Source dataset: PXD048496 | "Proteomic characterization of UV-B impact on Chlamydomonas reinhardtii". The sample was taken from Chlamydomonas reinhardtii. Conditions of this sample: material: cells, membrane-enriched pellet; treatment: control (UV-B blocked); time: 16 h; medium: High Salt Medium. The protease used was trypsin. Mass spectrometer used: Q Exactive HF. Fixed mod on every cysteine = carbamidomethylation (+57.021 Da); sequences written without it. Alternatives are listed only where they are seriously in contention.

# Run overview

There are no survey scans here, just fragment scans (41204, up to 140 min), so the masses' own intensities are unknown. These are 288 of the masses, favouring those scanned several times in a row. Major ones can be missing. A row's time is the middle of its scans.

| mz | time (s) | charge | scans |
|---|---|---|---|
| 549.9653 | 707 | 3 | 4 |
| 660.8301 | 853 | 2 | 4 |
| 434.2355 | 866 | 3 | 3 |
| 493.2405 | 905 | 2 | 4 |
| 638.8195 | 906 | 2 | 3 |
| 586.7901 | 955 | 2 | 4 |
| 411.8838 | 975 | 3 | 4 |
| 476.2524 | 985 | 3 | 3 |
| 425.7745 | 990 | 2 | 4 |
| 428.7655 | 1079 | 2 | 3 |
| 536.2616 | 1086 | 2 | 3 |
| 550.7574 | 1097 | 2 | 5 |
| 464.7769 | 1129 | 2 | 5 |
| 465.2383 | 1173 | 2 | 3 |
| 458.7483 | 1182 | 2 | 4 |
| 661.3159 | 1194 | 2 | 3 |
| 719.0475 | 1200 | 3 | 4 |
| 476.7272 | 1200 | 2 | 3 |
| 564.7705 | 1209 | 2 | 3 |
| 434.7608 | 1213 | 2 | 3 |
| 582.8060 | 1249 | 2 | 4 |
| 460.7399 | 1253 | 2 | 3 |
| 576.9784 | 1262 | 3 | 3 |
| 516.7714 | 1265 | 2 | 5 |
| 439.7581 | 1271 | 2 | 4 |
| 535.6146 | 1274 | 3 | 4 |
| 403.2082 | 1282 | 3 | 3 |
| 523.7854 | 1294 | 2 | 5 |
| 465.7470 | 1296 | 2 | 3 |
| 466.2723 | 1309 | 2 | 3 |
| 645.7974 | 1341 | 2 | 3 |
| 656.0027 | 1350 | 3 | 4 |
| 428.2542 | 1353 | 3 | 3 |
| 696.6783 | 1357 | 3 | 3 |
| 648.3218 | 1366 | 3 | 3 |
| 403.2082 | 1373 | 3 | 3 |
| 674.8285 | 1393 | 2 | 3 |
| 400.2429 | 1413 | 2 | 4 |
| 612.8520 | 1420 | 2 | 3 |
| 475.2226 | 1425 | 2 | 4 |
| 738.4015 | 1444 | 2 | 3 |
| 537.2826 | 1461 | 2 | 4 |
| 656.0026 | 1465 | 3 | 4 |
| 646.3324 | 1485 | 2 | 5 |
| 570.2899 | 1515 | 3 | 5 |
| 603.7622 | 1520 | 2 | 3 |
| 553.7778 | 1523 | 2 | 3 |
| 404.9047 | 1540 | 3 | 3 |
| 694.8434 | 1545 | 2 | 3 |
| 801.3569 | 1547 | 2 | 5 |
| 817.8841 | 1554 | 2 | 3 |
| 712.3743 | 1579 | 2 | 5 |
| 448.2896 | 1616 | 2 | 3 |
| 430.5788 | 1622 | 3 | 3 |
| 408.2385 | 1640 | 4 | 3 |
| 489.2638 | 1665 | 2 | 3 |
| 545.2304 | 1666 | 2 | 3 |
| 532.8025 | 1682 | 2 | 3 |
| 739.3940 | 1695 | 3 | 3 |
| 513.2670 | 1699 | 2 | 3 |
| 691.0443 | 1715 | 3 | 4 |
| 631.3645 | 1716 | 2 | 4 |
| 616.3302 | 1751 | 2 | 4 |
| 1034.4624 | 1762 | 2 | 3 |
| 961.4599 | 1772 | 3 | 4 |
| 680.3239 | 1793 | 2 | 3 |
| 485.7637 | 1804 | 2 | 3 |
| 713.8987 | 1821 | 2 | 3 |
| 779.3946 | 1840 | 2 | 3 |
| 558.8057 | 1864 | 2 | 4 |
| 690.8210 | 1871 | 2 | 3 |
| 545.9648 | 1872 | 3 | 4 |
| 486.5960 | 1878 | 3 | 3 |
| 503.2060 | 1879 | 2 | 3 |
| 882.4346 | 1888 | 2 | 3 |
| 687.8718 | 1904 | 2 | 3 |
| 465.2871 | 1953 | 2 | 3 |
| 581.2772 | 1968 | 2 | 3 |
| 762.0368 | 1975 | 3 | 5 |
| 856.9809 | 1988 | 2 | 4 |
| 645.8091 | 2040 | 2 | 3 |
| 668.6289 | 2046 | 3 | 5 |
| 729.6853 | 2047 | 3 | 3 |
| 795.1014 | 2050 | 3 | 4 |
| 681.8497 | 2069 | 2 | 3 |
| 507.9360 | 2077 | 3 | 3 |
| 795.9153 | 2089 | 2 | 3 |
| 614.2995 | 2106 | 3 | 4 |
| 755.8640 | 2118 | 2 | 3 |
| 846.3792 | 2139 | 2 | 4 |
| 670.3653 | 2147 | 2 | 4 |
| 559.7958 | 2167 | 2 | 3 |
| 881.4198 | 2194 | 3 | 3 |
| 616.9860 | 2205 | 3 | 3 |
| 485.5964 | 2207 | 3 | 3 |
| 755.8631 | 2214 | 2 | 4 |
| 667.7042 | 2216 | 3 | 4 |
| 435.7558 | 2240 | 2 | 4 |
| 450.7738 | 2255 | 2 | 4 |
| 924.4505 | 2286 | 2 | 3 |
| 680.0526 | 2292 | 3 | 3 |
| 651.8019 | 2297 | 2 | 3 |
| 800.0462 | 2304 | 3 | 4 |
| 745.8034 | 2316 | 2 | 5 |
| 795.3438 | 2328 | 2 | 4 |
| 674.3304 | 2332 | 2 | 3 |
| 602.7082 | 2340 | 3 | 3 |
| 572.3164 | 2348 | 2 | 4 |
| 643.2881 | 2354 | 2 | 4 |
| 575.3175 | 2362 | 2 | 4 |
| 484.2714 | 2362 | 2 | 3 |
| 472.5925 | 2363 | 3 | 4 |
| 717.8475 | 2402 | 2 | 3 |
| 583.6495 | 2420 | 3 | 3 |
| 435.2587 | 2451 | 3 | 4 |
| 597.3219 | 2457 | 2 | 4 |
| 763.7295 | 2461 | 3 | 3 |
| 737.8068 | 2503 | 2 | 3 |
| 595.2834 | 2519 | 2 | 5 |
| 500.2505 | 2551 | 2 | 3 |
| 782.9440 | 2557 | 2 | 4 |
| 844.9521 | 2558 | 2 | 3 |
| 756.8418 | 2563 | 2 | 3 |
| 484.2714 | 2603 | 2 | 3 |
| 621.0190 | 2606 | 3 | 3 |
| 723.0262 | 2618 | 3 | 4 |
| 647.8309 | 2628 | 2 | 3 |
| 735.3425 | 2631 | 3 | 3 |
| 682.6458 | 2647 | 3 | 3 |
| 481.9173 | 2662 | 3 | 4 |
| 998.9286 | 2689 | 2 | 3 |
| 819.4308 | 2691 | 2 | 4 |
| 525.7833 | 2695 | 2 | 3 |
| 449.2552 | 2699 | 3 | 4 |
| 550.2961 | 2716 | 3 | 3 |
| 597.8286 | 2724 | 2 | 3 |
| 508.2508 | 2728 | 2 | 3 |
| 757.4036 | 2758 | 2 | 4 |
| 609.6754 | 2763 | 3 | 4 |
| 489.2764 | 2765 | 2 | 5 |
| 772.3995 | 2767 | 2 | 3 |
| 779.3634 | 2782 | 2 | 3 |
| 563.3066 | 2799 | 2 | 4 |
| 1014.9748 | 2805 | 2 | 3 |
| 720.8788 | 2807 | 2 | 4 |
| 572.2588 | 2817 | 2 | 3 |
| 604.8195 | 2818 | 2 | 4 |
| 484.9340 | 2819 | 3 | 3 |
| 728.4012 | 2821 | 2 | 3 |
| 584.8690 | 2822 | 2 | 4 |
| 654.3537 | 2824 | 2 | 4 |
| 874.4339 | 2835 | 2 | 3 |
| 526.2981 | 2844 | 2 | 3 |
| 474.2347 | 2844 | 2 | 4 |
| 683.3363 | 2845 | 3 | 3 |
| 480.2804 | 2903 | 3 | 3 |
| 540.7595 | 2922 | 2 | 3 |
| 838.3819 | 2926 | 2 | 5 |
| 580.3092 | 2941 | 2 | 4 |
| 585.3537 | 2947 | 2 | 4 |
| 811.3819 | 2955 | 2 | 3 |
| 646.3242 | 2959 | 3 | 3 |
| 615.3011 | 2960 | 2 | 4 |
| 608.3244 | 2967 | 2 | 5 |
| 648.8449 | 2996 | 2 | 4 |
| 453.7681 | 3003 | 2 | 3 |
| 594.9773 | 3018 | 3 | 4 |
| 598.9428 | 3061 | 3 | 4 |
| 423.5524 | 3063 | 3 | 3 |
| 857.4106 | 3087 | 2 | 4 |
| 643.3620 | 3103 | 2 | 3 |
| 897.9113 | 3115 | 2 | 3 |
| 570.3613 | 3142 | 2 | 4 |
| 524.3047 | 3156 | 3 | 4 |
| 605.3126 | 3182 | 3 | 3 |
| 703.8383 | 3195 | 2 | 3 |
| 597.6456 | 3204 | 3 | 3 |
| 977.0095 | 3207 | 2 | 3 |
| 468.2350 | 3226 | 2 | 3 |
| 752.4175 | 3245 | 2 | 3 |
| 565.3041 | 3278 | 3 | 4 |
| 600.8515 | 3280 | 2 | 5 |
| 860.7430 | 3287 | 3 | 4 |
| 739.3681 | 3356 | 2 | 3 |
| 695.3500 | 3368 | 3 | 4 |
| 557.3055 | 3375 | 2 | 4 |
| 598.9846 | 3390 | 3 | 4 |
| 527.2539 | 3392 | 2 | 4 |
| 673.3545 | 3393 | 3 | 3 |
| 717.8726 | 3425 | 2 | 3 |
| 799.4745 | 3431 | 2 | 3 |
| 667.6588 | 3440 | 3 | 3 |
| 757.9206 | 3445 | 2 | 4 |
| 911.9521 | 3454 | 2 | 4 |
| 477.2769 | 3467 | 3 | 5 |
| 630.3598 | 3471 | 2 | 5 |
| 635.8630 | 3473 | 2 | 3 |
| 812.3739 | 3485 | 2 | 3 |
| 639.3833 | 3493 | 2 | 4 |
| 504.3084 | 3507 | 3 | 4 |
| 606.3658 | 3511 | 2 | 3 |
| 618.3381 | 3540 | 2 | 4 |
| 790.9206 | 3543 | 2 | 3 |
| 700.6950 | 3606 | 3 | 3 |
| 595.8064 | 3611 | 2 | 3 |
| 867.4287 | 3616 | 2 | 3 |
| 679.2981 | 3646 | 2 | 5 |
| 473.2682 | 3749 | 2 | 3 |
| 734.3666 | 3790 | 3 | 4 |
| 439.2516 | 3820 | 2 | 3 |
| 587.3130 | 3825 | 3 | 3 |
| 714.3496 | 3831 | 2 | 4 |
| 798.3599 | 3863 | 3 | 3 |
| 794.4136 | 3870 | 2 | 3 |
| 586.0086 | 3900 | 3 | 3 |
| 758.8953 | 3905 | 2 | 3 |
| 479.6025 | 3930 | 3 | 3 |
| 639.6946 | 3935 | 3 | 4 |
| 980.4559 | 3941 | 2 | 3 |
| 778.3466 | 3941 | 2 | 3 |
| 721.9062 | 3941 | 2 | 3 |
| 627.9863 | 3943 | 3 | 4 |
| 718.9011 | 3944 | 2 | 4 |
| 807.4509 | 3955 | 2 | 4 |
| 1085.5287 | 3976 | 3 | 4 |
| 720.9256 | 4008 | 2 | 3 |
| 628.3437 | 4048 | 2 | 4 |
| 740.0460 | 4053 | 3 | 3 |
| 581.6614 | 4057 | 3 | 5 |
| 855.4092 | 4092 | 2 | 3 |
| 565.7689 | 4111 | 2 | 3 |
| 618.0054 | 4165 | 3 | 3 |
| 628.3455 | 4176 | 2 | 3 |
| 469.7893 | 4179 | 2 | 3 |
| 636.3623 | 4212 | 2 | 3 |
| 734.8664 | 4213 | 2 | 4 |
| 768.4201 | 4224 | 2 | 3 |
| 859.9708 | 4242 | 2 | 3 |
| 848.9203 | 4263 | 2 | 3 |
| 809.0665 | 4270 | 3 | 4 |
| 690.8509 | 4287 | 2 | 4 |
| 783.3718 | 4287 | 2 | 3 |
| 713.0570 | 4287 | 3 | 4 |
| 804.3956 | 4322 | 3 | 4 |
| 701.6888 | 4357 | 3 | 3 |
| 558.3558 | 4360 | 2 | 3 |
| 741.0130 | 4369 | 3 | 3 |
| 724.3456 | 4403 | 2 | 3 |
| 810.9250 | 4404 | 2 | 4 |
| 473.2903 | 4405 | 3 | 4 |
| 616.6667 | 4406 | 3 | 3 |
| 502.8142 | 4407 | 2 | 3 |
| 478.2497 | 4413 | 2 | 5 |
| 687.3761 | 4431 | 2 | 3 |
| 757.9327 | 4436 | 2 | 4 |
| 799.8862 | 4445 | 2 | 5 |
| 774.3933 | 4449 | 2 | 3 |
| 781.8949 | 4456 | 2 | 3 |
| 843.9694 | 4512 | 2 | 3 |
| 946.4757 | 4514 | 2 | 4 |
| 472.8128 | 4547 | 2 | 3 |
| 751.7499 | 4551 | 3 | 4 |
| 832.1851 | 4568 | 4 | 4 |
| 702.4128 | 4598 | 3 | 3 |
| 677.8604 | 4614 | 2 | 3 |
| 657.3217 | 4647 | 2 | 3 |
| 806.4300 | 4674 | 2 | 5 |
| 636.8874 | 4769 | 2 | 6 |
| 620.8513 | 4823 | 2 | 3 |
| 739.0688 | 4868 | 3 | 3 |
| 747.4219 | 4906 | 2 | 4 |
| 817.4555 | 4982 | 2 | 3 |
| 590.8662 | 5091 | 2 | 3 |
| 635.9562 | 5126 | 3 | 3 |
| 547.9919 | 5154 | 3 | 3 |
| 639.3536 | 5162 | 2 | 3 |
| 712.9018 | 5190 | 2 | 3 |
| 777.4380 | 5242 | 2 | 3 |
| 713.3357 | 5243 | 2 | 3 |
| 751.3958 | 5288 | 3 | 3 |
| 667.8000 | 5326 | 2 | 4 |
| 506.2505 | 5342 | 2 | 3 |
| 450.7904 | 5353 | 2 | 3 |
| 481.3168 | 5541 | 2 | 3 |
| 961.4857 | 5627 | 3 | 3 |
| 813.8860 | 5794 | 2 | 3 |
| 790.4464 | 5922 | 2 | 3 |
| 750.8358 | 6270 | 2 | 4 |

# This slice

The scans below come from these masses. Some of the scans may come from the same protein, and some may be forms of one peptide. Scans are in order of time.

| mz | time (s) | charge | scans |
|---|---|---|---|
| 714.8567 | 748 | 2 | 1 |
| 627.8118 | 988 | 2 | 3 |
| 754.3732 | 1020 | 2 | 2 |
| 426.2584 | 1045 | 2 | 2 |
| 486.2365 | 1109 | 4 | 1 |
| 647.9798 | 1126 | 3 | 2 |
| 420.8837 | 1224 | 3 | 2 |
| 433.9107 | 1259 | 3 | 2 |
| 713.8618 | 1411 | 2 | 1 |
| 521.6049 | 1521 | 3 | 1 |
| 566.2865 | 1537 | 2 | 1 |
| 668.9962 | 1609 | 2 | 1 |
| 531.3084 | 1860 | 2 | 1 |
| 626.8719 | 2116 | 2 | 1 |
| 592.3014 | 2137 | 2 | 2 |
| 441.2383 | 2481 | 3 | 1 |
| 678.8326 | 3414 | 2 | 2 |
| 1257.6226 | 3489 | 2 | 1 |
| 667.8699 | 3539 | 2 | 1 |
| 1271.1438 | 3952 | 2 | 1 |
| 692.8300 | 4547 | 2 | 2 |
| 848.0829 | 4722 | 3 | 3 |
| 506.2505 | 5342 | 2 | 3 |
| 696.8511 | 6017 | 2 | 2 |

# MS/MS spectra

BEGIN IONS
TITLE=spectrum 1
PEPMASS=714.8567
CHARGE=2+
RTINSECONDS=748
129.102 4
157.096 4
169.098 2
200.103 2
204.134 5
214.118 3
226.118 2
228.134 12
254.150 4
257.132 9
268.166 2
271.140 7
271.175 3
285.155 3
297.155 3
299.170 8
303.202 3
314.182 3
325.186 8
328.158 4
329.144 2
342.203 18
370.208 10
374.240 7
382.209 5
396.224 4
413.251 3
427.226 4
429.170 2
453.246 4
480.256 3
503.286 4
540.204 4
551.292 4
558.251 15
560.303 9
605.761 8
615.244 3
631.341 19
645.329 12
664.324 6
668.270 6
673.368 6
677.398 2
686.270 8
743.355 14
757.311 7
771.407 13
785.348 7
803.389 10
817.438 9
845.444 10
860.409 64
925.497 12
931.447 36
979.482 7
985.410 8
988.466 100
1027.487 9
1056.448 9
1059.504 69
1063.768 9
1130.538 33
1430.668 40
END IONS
Explained peaks: {"204.134": "y2 +GK", "303.202": "y3 +V", "374.240": "y4 +A", "503.286": "y5 +E", "560.303": "y6 +G", "631.341": "y7 +A", "803.389": "y9 +GD", "860.409": "y10 +G", "931.447": "y11 +A", "988.466": "y12 +G", "1059.504": "y13 +A", "1130.538": "y14 +A", "157.096": "b2 +GV", "228.134": "b3 +A", "299.170": "b4 +A", "370.208": "b5 +A", "480.256": "b7-H2O", "551.292": "b8-H2O", "129.102": "a2", "271.175": "a4", "200.103": "int AAG", "214.118": "int AAA", "271.140": "int AAAG", "285.155": "int AAAA", "329.144": "int AGEA"}
Top candidate: GVAAAAGAGGDAGEAVGK (prob. 0.99)

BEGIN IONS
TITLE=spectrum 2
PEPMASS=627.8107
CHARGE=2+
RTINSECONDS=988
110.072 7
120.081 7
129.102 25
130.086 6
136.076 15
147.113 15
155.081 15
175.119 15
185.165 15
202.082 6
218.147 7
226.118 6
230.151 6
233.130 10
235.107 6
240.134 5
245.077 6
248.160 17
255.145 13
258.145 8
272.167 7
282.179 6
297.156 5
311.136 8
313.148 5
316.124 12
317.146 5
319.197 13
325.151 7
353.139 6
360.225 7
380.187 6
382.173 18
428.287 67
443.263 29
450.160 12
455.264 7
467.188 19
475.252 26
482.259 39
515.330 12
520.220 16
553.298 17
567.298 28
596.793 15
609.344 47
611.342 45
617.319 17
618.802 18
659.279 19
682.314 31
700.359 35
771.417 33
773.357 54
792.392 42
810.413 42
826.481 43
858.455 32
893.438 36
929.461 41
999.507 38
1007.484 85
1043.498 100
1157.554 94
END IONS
Explained peaks: {"147.113": "y1 +K", "248.160": "y2 +T", "319.197": "y3 +A", "482.259": "y4 +Y", "553.298": "y5 +A", "700.359": "y6 +F", "1157.554": "y11", "155.081": "b2 +PG", "773.357": "b8", "129.102": "y1-H2O", "130.086": "y1-NH3", "230.151": "y2-H2O", "467.188": "b5-NH3", "618.802": "prec-H2O^2", "382.173": "int FAY", "120.081": "F immonium", "136.076": "Y immonium"}
Top candidate: PGTNNAFAYATK (prob. 0.99)

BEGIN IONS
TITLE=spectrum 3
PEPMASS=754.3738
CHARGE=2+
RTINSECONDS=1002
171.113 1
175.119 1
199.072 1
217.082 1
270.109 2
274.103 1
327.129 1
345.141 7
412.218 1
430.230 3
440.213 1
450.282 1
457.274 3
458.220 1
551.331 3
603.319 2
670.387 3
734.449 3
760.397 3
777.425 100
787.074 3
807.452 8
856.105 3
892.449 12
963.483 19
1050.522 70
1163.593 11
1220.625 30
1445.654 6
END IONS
Explained peaks: {"175.119": "y1 +R", "450.282": "y3 +FK", "551.331": "y4 +T", "777.425": "y6 +PE", "892.449": "y7 +D", "963.483": "y8 +A", "1050.522": "y9 +S", "1220.625": "y11 +GL", "217.082": "b2 +DT", "345.141": "b4 +AG", "458.220": "b5 +L", "760.397": "y6-NH3", "199.072": "b2-H2O", "270.109": "b3-H2O", "327.129": "b4-H2O", "440.213": "b5-H2O", "430.230": "a5", "171.113": "int GL", "274.103": "int SAD"}
Top candidate: DTAGLSADPETFKR (prob. 0.99)

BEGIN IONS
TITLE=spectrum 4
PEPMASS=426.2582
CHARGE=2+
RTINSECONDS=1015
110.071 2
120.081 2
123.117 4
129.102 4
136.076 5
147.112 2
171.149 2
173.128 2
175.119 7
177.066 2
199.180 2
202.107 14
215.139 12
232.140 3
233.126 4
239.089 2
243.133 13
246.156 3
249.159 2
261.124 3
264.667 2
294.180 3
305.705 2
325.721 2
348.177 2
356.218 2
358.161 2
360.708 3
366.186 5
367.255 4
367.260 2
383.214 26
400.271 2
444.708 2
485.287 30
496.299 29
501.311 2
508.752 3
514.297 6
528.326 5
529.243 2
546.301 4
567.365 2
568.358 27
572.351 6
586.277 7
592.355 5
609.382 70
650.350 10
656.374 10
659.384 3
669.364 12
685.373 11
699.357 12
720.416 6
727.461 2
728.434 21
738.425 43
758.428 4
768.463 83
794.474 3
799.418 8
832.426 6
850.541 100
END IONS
Explained peaks: {"175.119": "y1 +R", "246.156": "y2 +A", "383.214": "y3 +H", "496.299": "y4 +I", "609.382": "y5 +L", "738.425": "y6 +E", "243.133": "b2 +LE", "356.218": "b3 +L", "366.186": "y3-NH3", "592.355": "y5-NH3", "720.416": "y6-H2O", "360.708": "y6-H2O^2", "659.384": "b6-H2O", "215.139": "a2", "110.071": "H immonium"}
Top candidate: LELIHAR (prob. 0.99)

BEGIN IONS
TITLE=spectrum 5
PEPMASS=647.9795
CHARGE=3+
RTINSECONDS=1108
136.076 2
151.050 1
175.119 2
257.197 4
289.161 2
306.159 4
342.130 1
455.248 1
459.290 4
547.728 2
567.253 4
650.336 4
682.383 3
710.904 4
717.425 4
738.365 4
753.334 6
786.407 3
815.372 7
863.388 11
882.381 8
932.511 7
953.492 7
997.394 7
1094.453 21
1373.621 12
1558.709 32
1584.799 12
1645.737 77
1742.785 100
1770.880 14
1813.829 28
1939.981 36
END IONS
Explained peaks: {"175.119": "y1 +R", "306.159": "y2 +M", "738.365": "y5 +RFE", "1373.621": "y11", "1558.709": "y13 +GQ", "1645.737": "y14 +S", "1742.785": "y15 +P", "1813.829": "y16 +A", "863.388": "y15-NH3^2"}
Top candidate: KAPSGQGTNTFDRFEMR (prob. 0.99)
Likely co-fragmented peptide: SNPDEWYDNR, 2+, precursor 648.27. Ions: y2 289.161, y4 567.253, y5 753.334, y7 997.394, y8 1094.453

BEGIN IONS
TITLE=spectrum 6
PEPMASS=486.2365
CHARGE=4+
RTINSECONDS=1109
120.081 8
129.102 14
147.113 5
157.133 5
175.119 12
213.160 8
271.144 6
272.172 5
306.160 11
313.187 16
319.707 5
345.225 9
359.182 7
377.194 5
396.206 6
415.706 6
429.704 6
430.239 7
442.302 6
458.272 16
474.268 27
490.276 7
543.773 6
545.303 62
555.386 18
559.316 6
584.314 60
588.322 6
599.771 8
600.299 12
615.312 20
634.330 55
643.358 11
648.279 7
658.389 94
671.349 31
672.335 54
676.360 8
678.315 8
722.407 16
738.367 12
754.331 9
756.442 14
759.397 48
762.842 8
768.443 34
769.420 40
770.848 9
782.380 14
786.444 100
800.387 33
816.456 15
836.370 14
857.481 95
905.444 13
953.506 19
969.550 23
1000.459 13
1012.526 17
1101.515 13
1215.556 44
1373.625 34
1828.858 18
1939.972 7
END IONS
The same neutral mass as scan 5, in a different charge state and at about the same time. The peaks in common include scan 5's y1, y2, y5 and y11.
Explained peaks: {"175.119": "y1 +R", "306.160": "y2 +M", "738.367": "y5 +RFE", "1000.459": "y7 +FD", "1101.515": "y8 +T", "1215.556": "y9 +N", "1373.625": "y11 +GT", "836.370": "y6-NH3", "599.771": "y9-NH3^2", "678.315": "y11-H2O^2", "770.848": "y13-H2O^2", "120.081": "F immonium"}
Top candidate: KAPSGQGTNTFDRFEMR (prob. 0.90)
Likely co-fragmented peptide: TKLVLVESPTNPR, 3+, precursor 485.28. Ions: y2 272.172, b4 442.302, b5 555.386, y5 584.314, y6 671.349, y7 800.387

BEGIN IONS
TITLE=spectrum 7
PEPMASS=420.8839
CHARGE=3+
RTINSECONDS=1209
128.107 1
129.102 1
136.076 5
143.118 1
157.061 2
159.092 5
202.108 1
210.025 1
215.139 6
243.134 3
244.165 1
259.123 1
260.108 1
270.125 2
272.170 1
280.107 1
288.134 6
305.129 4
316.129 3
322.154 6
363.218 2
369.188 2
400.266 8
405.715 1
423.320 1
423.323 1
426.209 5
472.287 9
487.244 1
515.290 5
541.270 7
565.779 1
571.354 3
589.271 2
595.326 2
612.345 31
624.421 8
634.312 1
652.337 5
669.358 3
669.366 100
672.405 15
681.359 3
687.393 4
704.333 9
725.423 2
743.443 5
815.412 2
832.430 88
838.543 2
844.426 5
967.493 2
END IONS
Explained peaks: {"244.165": "y2 +PK", "400.266": "y3 +R", "515.290": "y4 +D", "612.345": "y5 +P", "669.366": "y6 +G", "832.430": "y7 +Y", "243.134": "b2 +IE", "129.102": "y1-H2O", "652.337": "y6-NH3", "215.139": "a2", "288.134": "int EW-CO", "316.129": "int EW", "369.188": "int PDR", "426.209": "int GPDR", "136.076": "Y immonium", "159.092": "W immonium"}
Top candidate: IEWYGPDRPK (prob. 0.99)

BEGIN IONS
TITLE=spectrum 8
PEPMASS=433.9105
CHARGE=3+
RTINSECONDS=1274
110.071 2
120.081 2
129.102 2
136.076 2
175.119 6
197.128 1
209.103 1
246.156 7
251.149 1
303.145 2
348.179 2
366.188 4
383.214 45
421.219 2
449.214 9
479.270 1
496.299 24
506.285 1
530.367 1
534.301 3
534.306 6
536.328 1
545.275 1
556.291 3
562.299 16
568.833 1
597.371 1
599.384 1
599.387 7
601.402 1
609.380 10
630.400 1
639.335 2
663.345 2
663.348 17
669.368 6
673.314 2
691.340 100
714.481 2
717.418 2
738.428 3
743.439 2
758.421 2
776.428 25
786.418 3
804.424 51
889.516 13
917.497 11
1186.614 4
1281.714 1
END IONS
Against scan 4, this peptide measures about 448.21 Da heavier. The peaks in common include that scan's y1, y2, y3, y4, y5 and y6. Shifted by that mass: that scan's b2 to 691.340 (b5 here), b3 to 804.424 (b6 here).
Explained peaks: {"175.119": "y1 +R", "246.156": "y2 +A", "383.214": "y3 +H", "496.299": "y4 +I", "609.380": "y5 +L", "738.428": "y6 +E", "568.833": "y9^2 +REL", "449.214": "b3 +YRE", "562.299": "b4 +L", "691.340": "b5 +E", "804.424": "b6 +L", "366.188": "y3-NH3", "479.270": "y4-NH3", "303.145": "b2-NH3", "545.275": "b4-NH3", "786.418": "b6-H2O", "421.219": "a3", "534.301": "a4", "663.345": "a5", "776.428": "a6", "209.103": "int HA", "251.149": "int IH", "110.071": "H immonium", "136.076": "Y immonium"}
Top candidate: YRELELIHAR (prob. 0.99)

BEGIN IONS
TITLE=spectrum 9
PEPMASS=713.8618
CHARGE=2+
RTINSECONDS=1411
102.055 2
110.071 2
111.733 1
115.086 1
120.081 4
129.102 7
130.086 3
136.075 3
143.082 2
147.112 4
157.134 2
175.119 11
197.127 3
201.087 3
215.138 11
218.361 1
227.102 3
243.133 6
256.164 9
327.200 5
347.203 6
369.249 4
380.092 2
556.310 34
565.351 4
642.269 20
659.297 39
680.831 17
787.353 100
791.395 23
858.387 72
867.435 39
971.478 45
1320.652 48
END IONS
Explained peaks: {"175.119": "y1 +R", "659.297": "y5", "787.353": "y7 +GA", "858.387": "y8 +A", "971.478": "y9 +L", "256.164": "b3 +ALA", "327.200": "b4 +A", "642.269": "y5-NH3", "157.134": "a2", "115.086": "int AA-CO", "143.082": "int AA", "201.087": "int AE", "215.138": "int EL-CO", "227.102": "int PE", "243.133": "int EL", "102.055": "E immonium"}
Top candidate: ALAAELAGAPEEER (prob. 0.99)

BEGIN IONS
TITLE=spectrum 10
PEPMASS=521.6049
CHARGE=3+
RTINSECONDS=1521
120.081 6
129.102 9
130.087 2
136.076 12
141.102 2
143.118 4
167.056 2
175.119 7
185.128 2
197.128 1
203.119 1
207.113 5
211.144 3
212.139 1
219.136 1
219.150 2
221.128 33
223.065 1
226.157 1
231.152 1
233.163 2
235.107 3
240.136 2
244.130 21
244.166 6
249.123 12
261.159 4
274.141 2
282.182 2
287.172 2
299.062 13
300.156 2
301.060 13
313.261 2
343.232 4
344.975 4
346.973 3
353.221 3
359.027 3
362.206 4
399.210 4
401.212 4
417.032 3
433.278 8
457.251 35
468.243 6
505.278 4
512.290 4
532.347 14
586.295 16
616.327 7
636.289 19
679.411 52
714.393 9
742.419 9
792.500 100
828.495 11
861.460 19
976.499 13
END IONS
Explained peaks: {"175.119": "y1 +R", "457.251": "y4 +PAN", "586.295": "y5 +E", "714.393": "y6 +K", "861.460": "y7 +F", "976.499": "y8 +D", "616.327": "y11^2 +ALA", "235.107": "b2 +YA", "207.113": "a2", "240.136": "int APA", "282.182": "int PAL", "300.156": "int LAD", "353.221": "int APAL", "468.243": "int PALAD", "120.081": "F immonium", "136.076": "Y immonium"}
Top candidate: YAPALADFKEPANR (prob. 0.99)

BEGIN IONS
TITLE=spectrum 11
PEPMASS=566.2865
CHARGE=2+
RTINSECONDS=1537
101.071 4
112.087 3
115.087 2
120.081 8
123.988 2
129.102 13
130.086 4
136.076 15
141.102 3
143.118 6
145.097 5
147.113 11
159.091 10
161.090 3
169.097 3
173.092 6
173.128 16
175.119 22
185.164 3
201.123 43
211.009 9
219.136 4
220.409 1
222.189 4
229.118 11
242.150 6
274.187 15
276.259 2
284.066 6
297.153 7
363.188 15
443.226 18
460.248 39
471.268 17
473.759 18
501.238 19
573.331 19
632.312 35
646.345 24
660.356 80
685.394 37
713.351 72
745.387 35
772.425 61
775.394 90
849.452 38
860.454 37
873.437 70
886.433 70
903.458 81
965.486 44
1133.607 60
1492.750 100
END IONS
Explained peaks: {"175.119": "y1 +R", "274.187": "y2 +V", "460.248": "y4 +GE", "573.331": "y5 +L", "660.356": "y6 +S", "775.394": "y7 +D", "903.458": "y8 +Q", "229.118": "b2 +DL", "443.226": "y4-NH3", "886.433": "y8-NH3", "201.123": "a2", "101.071": "Q immonium", "112.087": "R-NH3 immonium"}
Top candidate: DLQDSLGEVR (prob. 0.99)

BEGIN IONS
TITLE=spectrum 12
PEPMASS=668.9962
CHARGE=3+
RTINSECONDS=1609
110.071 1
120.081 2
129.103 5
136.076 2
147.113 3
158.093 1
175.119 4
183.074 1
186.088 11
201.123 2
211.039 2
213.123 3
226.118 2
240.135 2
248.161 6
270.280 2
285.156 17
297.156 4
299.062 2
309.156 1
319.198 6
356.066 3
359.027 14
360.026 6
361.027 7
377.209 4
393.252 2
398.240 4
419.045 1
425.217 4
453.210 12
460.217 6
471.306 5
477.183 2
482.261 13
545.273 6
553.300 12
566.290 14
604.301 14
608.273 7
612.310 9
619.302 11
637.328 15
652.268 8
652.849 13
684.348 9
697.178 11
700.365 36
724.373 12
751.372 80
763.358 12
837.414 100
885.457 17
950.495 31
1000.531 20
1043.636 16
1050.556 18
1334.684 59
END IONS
Relative to scan 2, the neutral mass is about 750.36 Da heavier. Shared peaks include that scan's y1, y2, y3, y4, y5 and y6.
Explained peaks: {"147.113": "y1 +K", "248.161": "y2 +T", "319.198": "y3 +A", "482.261": "y4 +Y", "553.300": "y5 +A", "700.365": "y6 +F", "885.457": "y8 +NA", "201.123": "b2 +LS", "453.210": "b4 +DH", "566.290": "b5 +L", "637.328": "b6 +A", "751.372": "b7 +N", "129.103": "y1-H2O", "619.302": "y12-NH3^2", "425.217": "a4", "110.071": "H immonium", "120.081": "F immonium", "136.076": "Y immonium"}
Top candidate: LSDHLANPGTNNAFAYATK (prob. 0.99)

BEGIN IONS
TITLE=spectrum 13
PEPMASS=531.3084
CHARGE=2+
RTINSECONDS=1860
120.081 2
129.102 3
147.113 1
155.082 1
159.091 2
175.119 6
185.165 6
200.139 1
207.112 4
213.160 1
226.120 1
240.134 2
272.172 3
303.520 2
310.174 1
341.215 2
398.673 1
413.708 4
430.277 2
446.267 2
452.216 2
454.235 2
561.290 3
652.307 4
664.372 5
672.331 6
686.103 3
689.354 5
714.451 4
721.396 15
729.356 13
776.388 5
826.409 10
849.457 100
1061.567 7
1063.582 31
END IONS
Explained peaks: {"175.119": "y1 +R", "430.277": "y4 +GVV", "664.372": "y6 +SF", "721.396": "y7 +G", "849.457": "y9 +GA", "213.160": "b2 +VI", "341.215": "b4 +GA", "689.354": "b8", "185.165": "a2", "120.081": "F immonium"}
Top candidate: VIGAGSFGVVR (prob. 0.99)

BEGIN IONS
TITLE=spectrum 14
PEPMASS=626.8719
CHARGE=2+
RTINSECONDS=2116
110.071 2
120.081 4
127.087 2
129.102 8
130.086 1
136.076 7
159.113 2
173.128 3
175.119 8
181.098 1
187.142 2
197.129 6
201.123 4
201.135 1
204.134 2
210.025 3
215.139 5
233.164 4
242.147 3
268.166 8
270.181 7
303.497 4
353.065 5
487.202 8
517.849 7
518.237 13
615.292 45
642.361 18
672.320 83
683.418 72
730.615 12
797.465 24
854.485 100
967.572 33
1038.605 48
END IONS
Explained peaks: {"175.119": "y1 +R", "683.418": "y6", "797.465": "y7 +N", "854.485": "y8 +G", "967.572": "y9 +L", "1038.605": "y10 +A", "215.139": "b2 +IT", "197.129": "b2-H2O", "268.166": "b3-H2O", "187.142": "a2"}
Top candidate: ITALGNPGLLQR (prob. 0.99)

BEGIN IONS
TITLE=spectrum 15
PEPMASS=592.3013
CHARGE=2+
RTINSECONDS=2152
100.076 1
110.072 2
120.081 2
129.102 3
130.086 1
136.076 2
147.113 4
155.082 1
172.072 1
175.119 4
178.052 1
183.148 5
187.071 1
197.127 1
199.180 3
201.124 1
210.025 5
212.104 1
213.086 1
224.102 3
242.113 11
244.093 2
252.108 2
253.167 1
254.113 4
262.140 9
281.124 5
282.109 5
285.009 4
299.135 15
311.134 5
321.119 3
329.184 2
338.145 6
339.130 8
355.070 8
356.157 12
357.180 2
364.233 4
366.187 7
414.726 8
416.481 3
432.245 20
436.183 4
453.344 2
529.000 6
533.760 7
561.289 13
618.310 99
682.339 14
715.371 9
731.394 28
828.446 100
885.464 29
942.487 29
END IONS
Explained peaks: {"147.113": "y1 +K", "262.140": "y2 +D", "432.245": "y4 +GL", "561.289": "y5 +E", "618.310": "y6 +G", "731.394": "y7 +L", "828.446": "y8 +P", "414.726": "y8^2", "885.464": "y9 +G", "942.487": "y10 +G", "242.113": "b2 +(fo)-VN", "299.135": "b3 +G", "356.157": "b4 +G", "129.102": "y1-H2O", "130.086": "y1-NH3", "224.102": "b2-H2O", "281.124": "b3-H2O", "282.109": "b3-NH3", "338.145": "b4-H2O", "339.130": "b4-NH3", "436.183": "b5-NH3", "100.076": "a1", "155.082": "int GP", "172.072": "int NG", "187.071": "int GE", "212.104": "int GGP", "244.093": "int GEG", "357.180": "int LGEG"}
Top candidate: (fo)-VNGGPLGEGLDK (prob. 0.80)

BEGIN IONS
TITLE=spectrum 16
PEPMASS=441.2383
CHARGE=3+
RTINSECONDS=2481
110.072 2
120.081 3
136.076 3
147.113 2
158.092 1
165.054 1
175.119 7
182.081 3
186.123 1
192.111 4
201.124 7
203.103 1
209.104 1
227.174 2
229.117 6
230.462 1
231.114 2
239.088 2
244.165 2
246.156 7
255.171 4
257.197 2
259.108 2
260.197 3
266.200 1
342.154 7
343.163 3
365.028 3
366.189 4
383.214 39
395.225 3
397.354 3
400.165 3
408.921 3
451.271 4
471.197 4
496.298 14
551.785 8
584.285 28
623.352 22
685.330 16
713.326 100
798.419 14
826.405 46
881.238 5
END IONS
Compared with scan 8, this peptide measures about 21.98 Da heavier. The peaks in common include scan 8's y1, y2, y3 and y4. Shifted by that mass: scan 8's b3 to 471.197, b4 to 584.285, b5 to 713.326, b6 to 826.405.
Explained peaks: {"175.119": "y1 +R", "246.156": "y2 +A", "383.214": "y3 +H", "192.111": "y3^2", "496.298": "y4 +I", "471.197": "b3 +YRE(na)", "584.285": "b4 +L", "713.326": "b5 +E", "826.405": "b6 +L", "158.092": "y1-NH3", "366.189": "y3-NH3", "685.330": "a5", "209.104": "int HA", "227.174": "int LI", "110.072": "H immonium", "136.076": "Y immonium"}
Top candidate: YRELELIHAR, carrying a sodium ion in place of a proton (+21.982 Da) at an undetermined site (prob. 0.90)

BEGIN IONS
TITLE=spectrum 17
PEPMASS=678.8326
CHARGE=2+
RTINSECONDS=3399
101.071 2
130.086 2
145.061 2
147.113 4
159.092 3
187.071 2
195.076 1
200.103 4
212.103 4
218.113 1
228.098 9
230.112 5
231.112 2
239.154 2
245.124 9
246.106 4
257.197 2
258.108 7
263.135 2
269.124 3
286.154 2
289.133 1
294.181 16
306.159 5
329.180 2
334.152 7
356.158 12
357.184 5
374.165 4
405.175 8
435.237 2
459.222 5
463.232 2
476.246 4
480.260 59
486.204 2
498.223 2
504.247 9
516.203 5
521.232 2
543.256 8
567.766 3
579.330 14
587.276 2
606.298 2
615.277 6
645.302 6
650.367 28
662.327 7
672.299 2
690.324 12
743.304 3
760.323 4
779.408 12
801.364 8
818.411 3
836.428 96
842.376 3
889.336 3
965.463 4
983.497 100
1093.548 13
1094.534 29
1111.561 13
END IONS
Explained peaks: {"147.113": "y1 +K", "294.181": "y2 +F", "480.260": "y3 +W", "579.330": "y4 +V", "650.367": "y5 +A", "779.408": "y6 +E", "836.428": "y7 +G", "983.497": "y8 +F", "1111.561": "y9 +Q", "145.061": "b2 +SG", "246.106": "b3 +T", "374.165": "b4 +Q", "521.232": "b5 +F", "130.086": "y1-NH3", "463.232": "y3-NH3", "1093.548": "y9-H2O", "1094.534": "y9-NH3", "228.098": "b3-H2O", "356.158": "b4-H2O", "760.323": "b8-H2O", "218.113": "a3", "187.071": "int GE", "212.103": "int TQ-H2O", "230.112": "int TQ", "258.108": "int GEA", "286.154": "int VW", "405.175": "int FGEA", "101.071": "Q immonium", "159.092": "W immonium"}
Top candidate: SGTQFGEAVWFK (prob. 0.99)

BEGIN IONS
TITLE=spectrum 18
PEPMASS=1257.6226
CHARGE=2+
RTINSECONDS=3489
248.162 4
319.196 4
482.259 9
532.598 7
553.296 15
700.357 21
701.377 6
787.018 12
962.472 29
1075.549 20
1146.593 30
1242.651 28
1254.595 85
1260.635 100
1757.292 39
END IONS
Relative to scan 12, the neutral mass is about 509.26 Da heavier. The peaks in common include scan 12's y2, y3, y4, y5 and y6. Shifted by that mass: scan 12's b4 to 962.472 (b9 here), b5 to 1075.549 (b10 here), b6 to 1146.593 (b11 here), b7 to 1260.635 (b12 here).
Explained peaks: {"248.162": "y2 +TK", "319.196": "y3 +A", "482.259": "y4 +Y", "553.296": "y5 +A", "700.357": "y6 +F", "1254.595": "y12", "962.472": "b9", "1075.549": "b10 +L", "1146.593": "b11 +A", "1260.635": "b12 +N"}
Top candidate: GPLQNLSDHLANPGTNNAFAYATK (prob. 0.90)

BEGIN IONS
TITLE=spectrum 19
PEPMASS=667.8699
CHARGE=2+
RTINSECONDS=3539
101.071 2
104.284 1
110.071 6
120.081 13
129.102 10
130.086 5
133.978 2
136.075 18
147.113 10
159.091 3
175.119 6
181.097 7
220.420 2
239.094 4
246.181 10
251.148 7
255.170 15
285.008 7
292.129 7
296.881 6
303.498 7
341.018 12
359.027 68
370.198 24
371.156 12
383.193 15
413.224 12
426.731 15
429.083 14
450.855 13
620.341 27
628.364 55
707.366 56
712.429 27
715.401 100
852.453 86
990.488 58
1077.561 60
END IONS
Explained peaks: {"147.113": "y1 +K", "246.181": "y2 +V", "628.364": "y6", "715.401": "y7 +S", "852.453": "y8 +H", "426.731": "y8^2", "255.170": "b2 +(fo)-LI", "370.198": "b3 +D", "620.341": "b5 +LH", "707.366": "b6 +S", "990.488": "b9 +PAD", "129.102": "y1-H2O", "130.086": "y1-NH3", "251.148": "int LH", "371.156": "int SPAD", "383.193": "int PADV", "110.071": "H immonium"}
Top candidate: (fo)-LIDLHSPADVVK (prob. 0.90)

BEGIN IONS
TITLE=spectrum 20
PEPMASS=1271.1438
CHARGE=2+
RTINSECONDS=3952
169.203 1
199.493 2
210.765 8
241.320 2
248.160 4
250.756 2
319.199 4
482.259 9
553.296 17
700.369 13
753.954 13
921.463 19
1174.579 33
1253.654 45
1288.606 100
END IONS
Explained peaks: {"248.160": "y2 +TK", "319.199": "y3 +A", "482.259": "y4 +Y", "553.296": "y5 +A", "700.369": "y6 +F", "1253.654": "y12", "1174.579": "b11", "1288.606": "b12 +N", "921.463": "b18^2"}
Top candidate: GPIQNLDDHLANPTAVNAFAYATK (prob. 0.90)

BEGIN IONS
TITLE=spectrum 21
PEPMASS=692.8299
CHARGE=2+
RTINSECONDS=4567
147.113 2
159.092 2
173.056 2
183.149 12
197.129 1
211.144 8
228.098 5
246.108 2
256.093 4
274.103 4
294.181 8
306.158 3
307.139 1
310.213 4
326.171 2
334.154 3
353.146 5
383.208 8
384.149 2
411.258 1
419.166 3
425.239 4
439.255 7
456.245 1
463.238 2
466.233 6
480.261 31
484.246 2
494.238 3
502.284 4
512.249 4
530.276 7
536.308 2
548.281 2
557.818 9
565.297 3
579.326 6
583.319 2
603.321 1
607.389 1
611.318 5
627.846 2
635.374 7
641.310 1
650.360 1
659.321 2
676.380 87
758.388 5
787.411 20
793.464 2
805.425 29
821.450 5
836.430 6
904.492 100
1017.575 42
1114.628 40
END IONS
Explained peaks: {"147.113": "y1 +K", "294.181": "y2 +F", "480.261": "y3 +W", "579.326": "y4 +V", "650.360": "y5 +A", "836.430": "y7 +GE", "173.056": "b2 +(fo)-SG", "274.103": "b3 +T", "463.238": "y3-NH3", "256.093": "b3-H2O", "384.149": "b4-H2O", "246.108": "a3", "159.092": "W immonium"}
Top candidate: (fo)-SGTQFGEAVWFK (prob. 0.40)

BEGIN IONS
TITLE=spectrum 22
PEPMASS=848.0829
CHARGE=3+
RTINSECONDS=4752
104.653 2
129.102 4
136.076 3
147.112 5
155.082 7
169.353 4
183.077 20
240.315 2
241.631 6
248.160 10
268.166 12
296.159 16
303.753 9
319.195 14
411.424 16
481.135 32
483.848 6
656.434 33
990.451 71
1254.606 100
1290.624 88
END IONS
Explained peaks: {"147.112": "y1 +K", "248.160": "y2 +T", "319.195": "y3 +A", "241.631": "y4^2 +Y", "1254.606": "y12", "183.077": "b2 +(fo)-GP", "296.159": "b3 +L", "990.451": "b9", "129.102": "y1-H2O", "155.082": "a2", "268.166": "a3", "136.076": "Y immonium"}
Top candidate: (fo)-GPLQNLSDHLANPGTNNAFAYATK (prob. 0.40)

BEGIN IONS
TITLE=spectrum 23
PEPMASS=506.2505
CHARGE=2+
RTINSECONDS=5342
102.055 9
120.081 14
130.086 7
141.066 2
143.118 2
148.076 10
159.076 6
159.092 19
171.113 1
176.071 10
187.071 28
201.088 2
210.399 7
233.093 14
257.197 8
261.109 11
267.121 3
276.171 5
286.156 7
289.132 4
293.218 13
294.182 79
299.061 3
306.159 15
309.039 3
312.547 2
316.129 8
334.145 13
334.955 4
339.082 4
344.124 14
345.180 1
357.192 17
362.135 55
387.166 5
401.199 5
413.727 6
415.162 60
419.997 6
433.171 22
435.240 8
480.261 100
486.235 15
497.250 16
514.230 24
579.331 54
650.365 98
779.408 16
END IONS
Relative to scan 17, this peptide measures about 345.16 Da lighter. Recurring here: that scan's y2, y3, y4, y5 and y6. Moved by the same mass: scan 17's b5 to 176.071 (b1 here).
Explained peaks: {"294.182": "y2 +FK", "480.261": "y3 +W", "579.331": "y4 +V", "650.365": "y5 +A", "779.408": "y6 +E", "176.071": "b1 +(fo)-F", "233.093": "b2 +G", "362.135": "b3 +E", "433.171": "b4 +A", "130.086": "y1-NH3", "276.171": "y2-H2O", "344.124": "b3-H2O", "415.162": "b4-H2O", "514.230": "b5-H2O", "148.076": "a1", "497.250": "prec-H2O^2", "143.118": "int AV-CO", "159.076": "int GE-CO", "171.113": "int AV", "187.071": "int GE", "201.088": "int EA", "286.156": "int VW", "357.192": "int AVW", "486.235": "int EAVW", "102.055": "E immonium", "120.081": "F immonium", "159.092": "W immonium"}
Top candidate: (fo)-FGEAVWFK (prob. 0.90)

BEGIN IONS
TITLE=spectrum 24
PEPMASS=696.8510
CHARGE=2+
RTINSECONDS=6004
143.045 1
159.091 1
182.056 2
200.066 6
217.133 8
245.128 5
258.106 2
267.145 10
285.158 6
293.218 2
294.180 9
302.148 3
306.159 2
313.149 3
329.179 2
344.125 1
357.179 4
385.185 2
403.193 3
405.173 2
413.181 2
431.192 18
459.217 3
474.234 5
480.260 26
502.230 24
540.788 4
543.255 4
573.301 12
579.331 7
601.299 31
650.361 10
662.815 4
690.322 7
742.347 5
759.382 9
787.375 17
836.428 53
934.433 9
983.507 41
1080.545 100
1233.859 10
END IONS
Compared with scan 23, the neutral mass is about 381.20 Da heavier. Recurring here: scan 23's y2, y3, y4 and y5.
Explained peaks: {"294.180": "y2 +FK", "480.260": "y3 +W", "579.331": "y4 +V", "650.361": "y5 +A", "836.428": "y7 +GE", "983.507": "y8 +F", "1080.545": "y9 +P", "143.045": "b1 +(fo)-N", "200.066": "b2 +G", "313.149": "b3 +I", "182.056": "b2-H2O", "285.158": "a3", "217.133": "int PF-CO", "245.128": "int PF", "258.106": "int GEA", "302.148": "int PFG", "357.179": "int GEAV", "405.173": "int FGEA", "431.192": "int PFGE", "502.230": "int PFGEA", "601.299": "int PFGEAV", "159.091": "W immonium"}
Top candidate: (fo)-NGIPFGEAVWFK (prob. 0.85)

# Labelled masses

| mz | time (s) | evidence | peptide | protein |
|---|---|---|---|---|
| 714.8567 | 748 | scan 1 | GVAAAAGAGGDAGEAVGK | Sas10 C-terminal domain-containing protein (A0A2K3DEF5) |
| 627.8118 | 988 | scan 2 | PGTNNAFAYATK | a variant or close relative of cabII-2 |
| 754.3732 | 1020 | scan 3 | DTAGLSADPETFKR | cabII-2 |
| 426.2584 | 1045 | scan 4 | LELIHAR | cabII-2 |
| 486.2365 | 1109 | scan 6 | KAPSGQGTNTFDRFEMR | Small ribosomal subunit protein uS10 domain-containing protein (A0A2K3CTK0) |
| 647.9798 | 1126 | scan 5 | KAPSGQGTNTFDRFEMR | Small ribosomal subunit protein uS10 domain-containing protein (A0A2K3CTK0) |
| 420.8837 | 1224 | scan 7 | IEWYGPDRPK | cabII-2 |
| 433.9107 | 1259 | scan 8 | YRELELIHAR | cabII-2 |
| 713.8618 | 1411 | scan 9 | ALAAELAGAPEEER | Sas10 C-terminal domain-containing protein (A0A2K3DEF5) |
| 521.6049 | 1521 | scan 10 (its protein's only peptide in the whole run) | YAPALADFKEPANR | Squalene synthase (A0A2K3DXC5) (rests on one peptide) |
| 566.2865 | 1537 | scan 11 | DLQDSLGEVR | Sas10 C-terminal domain-containing protein (A0A2K3DEF5) |
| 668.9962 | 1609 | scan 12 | LSDHLANPGTNNAFAYATK | a variant or close relative of cabII-2 |
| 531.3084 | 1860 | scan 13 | VIGAGSFGVVR | Uncharacterized protein (A0A2K3DI58) |
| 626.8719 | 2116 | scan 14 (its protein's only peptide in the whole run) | ITALGNPGLLQR | proline dehydrogenase (A0A2K3CSN7) (rests on one peptide) |
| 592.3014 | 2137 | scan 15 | (fo)-VNGGPLGEGLDK (uncertain) | a variant or close relative of cabII-2, if the peptide is right |
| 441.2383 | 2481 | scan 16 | YRELELIHAR with a sodium ion in place of a proton (+21.982 Da); the site is not settled | cabII-2 |
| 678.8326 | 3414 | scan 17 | SGTQFGEAVWFK | a variant or close relative of cabII-2 |
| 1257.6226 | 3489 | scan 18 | GPLQNLSDHLANPGTNNAFAYATK | a variant or close relative of cabII-2 |
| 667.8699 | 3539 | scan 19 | (fo)-LIDLHSPADVVK | Small ribosomal subunit protein uS10 domain-containing protein (A0A2K3CTK0) |
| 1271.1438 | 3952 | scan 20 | GPIQNLDDHLANPTAVNAFAYATK | cabII-2 |
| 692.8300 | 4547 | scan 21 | (fo)-SGTQFGEAVWFK (only a guess) | a variant or close relative of cabII-2, if the peptide is right |
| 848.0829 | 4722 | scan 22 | (fo)-GPLQNLSDHLANPGTNNAFAYATK (only a guess) | a variant or close relative of cabII-2, if the peptide is right |
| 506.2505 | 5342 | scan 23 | (fo)-FGEAVWFK | cabII-2 |
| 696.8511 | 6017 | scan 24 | (fo)-NGIPFGEAVWFK | cabII-2 |

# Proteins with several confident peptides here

- Scans 1, 9 and 11: 3 peptides of Sas10 C-terminal domain-containing protein (CHLRE_09g394399v5, A0A2K3DEF5). These scans cover residues 274-283, 426-443 and 494-507 of its 792 residues.
- Scans 2, 3, 4, 7, 8, 12, 16, 17, 18, 20, 23 and 24: 11 peptides of Chlorophyll a-b binding protein, chloroplastic (cabII-2, Q9AXF6) or of its close relatives. Scans 15, 21 and 22 may belong here too.
- Scans 5, 6 and 19: 2 peptides of Small ribosomal subunit protein uS10 domain-containing protein (CHLRE_16g660150v5, A0A2K3CTK0). These scans cover residues 69-85 and 90-101 of its 121 residues.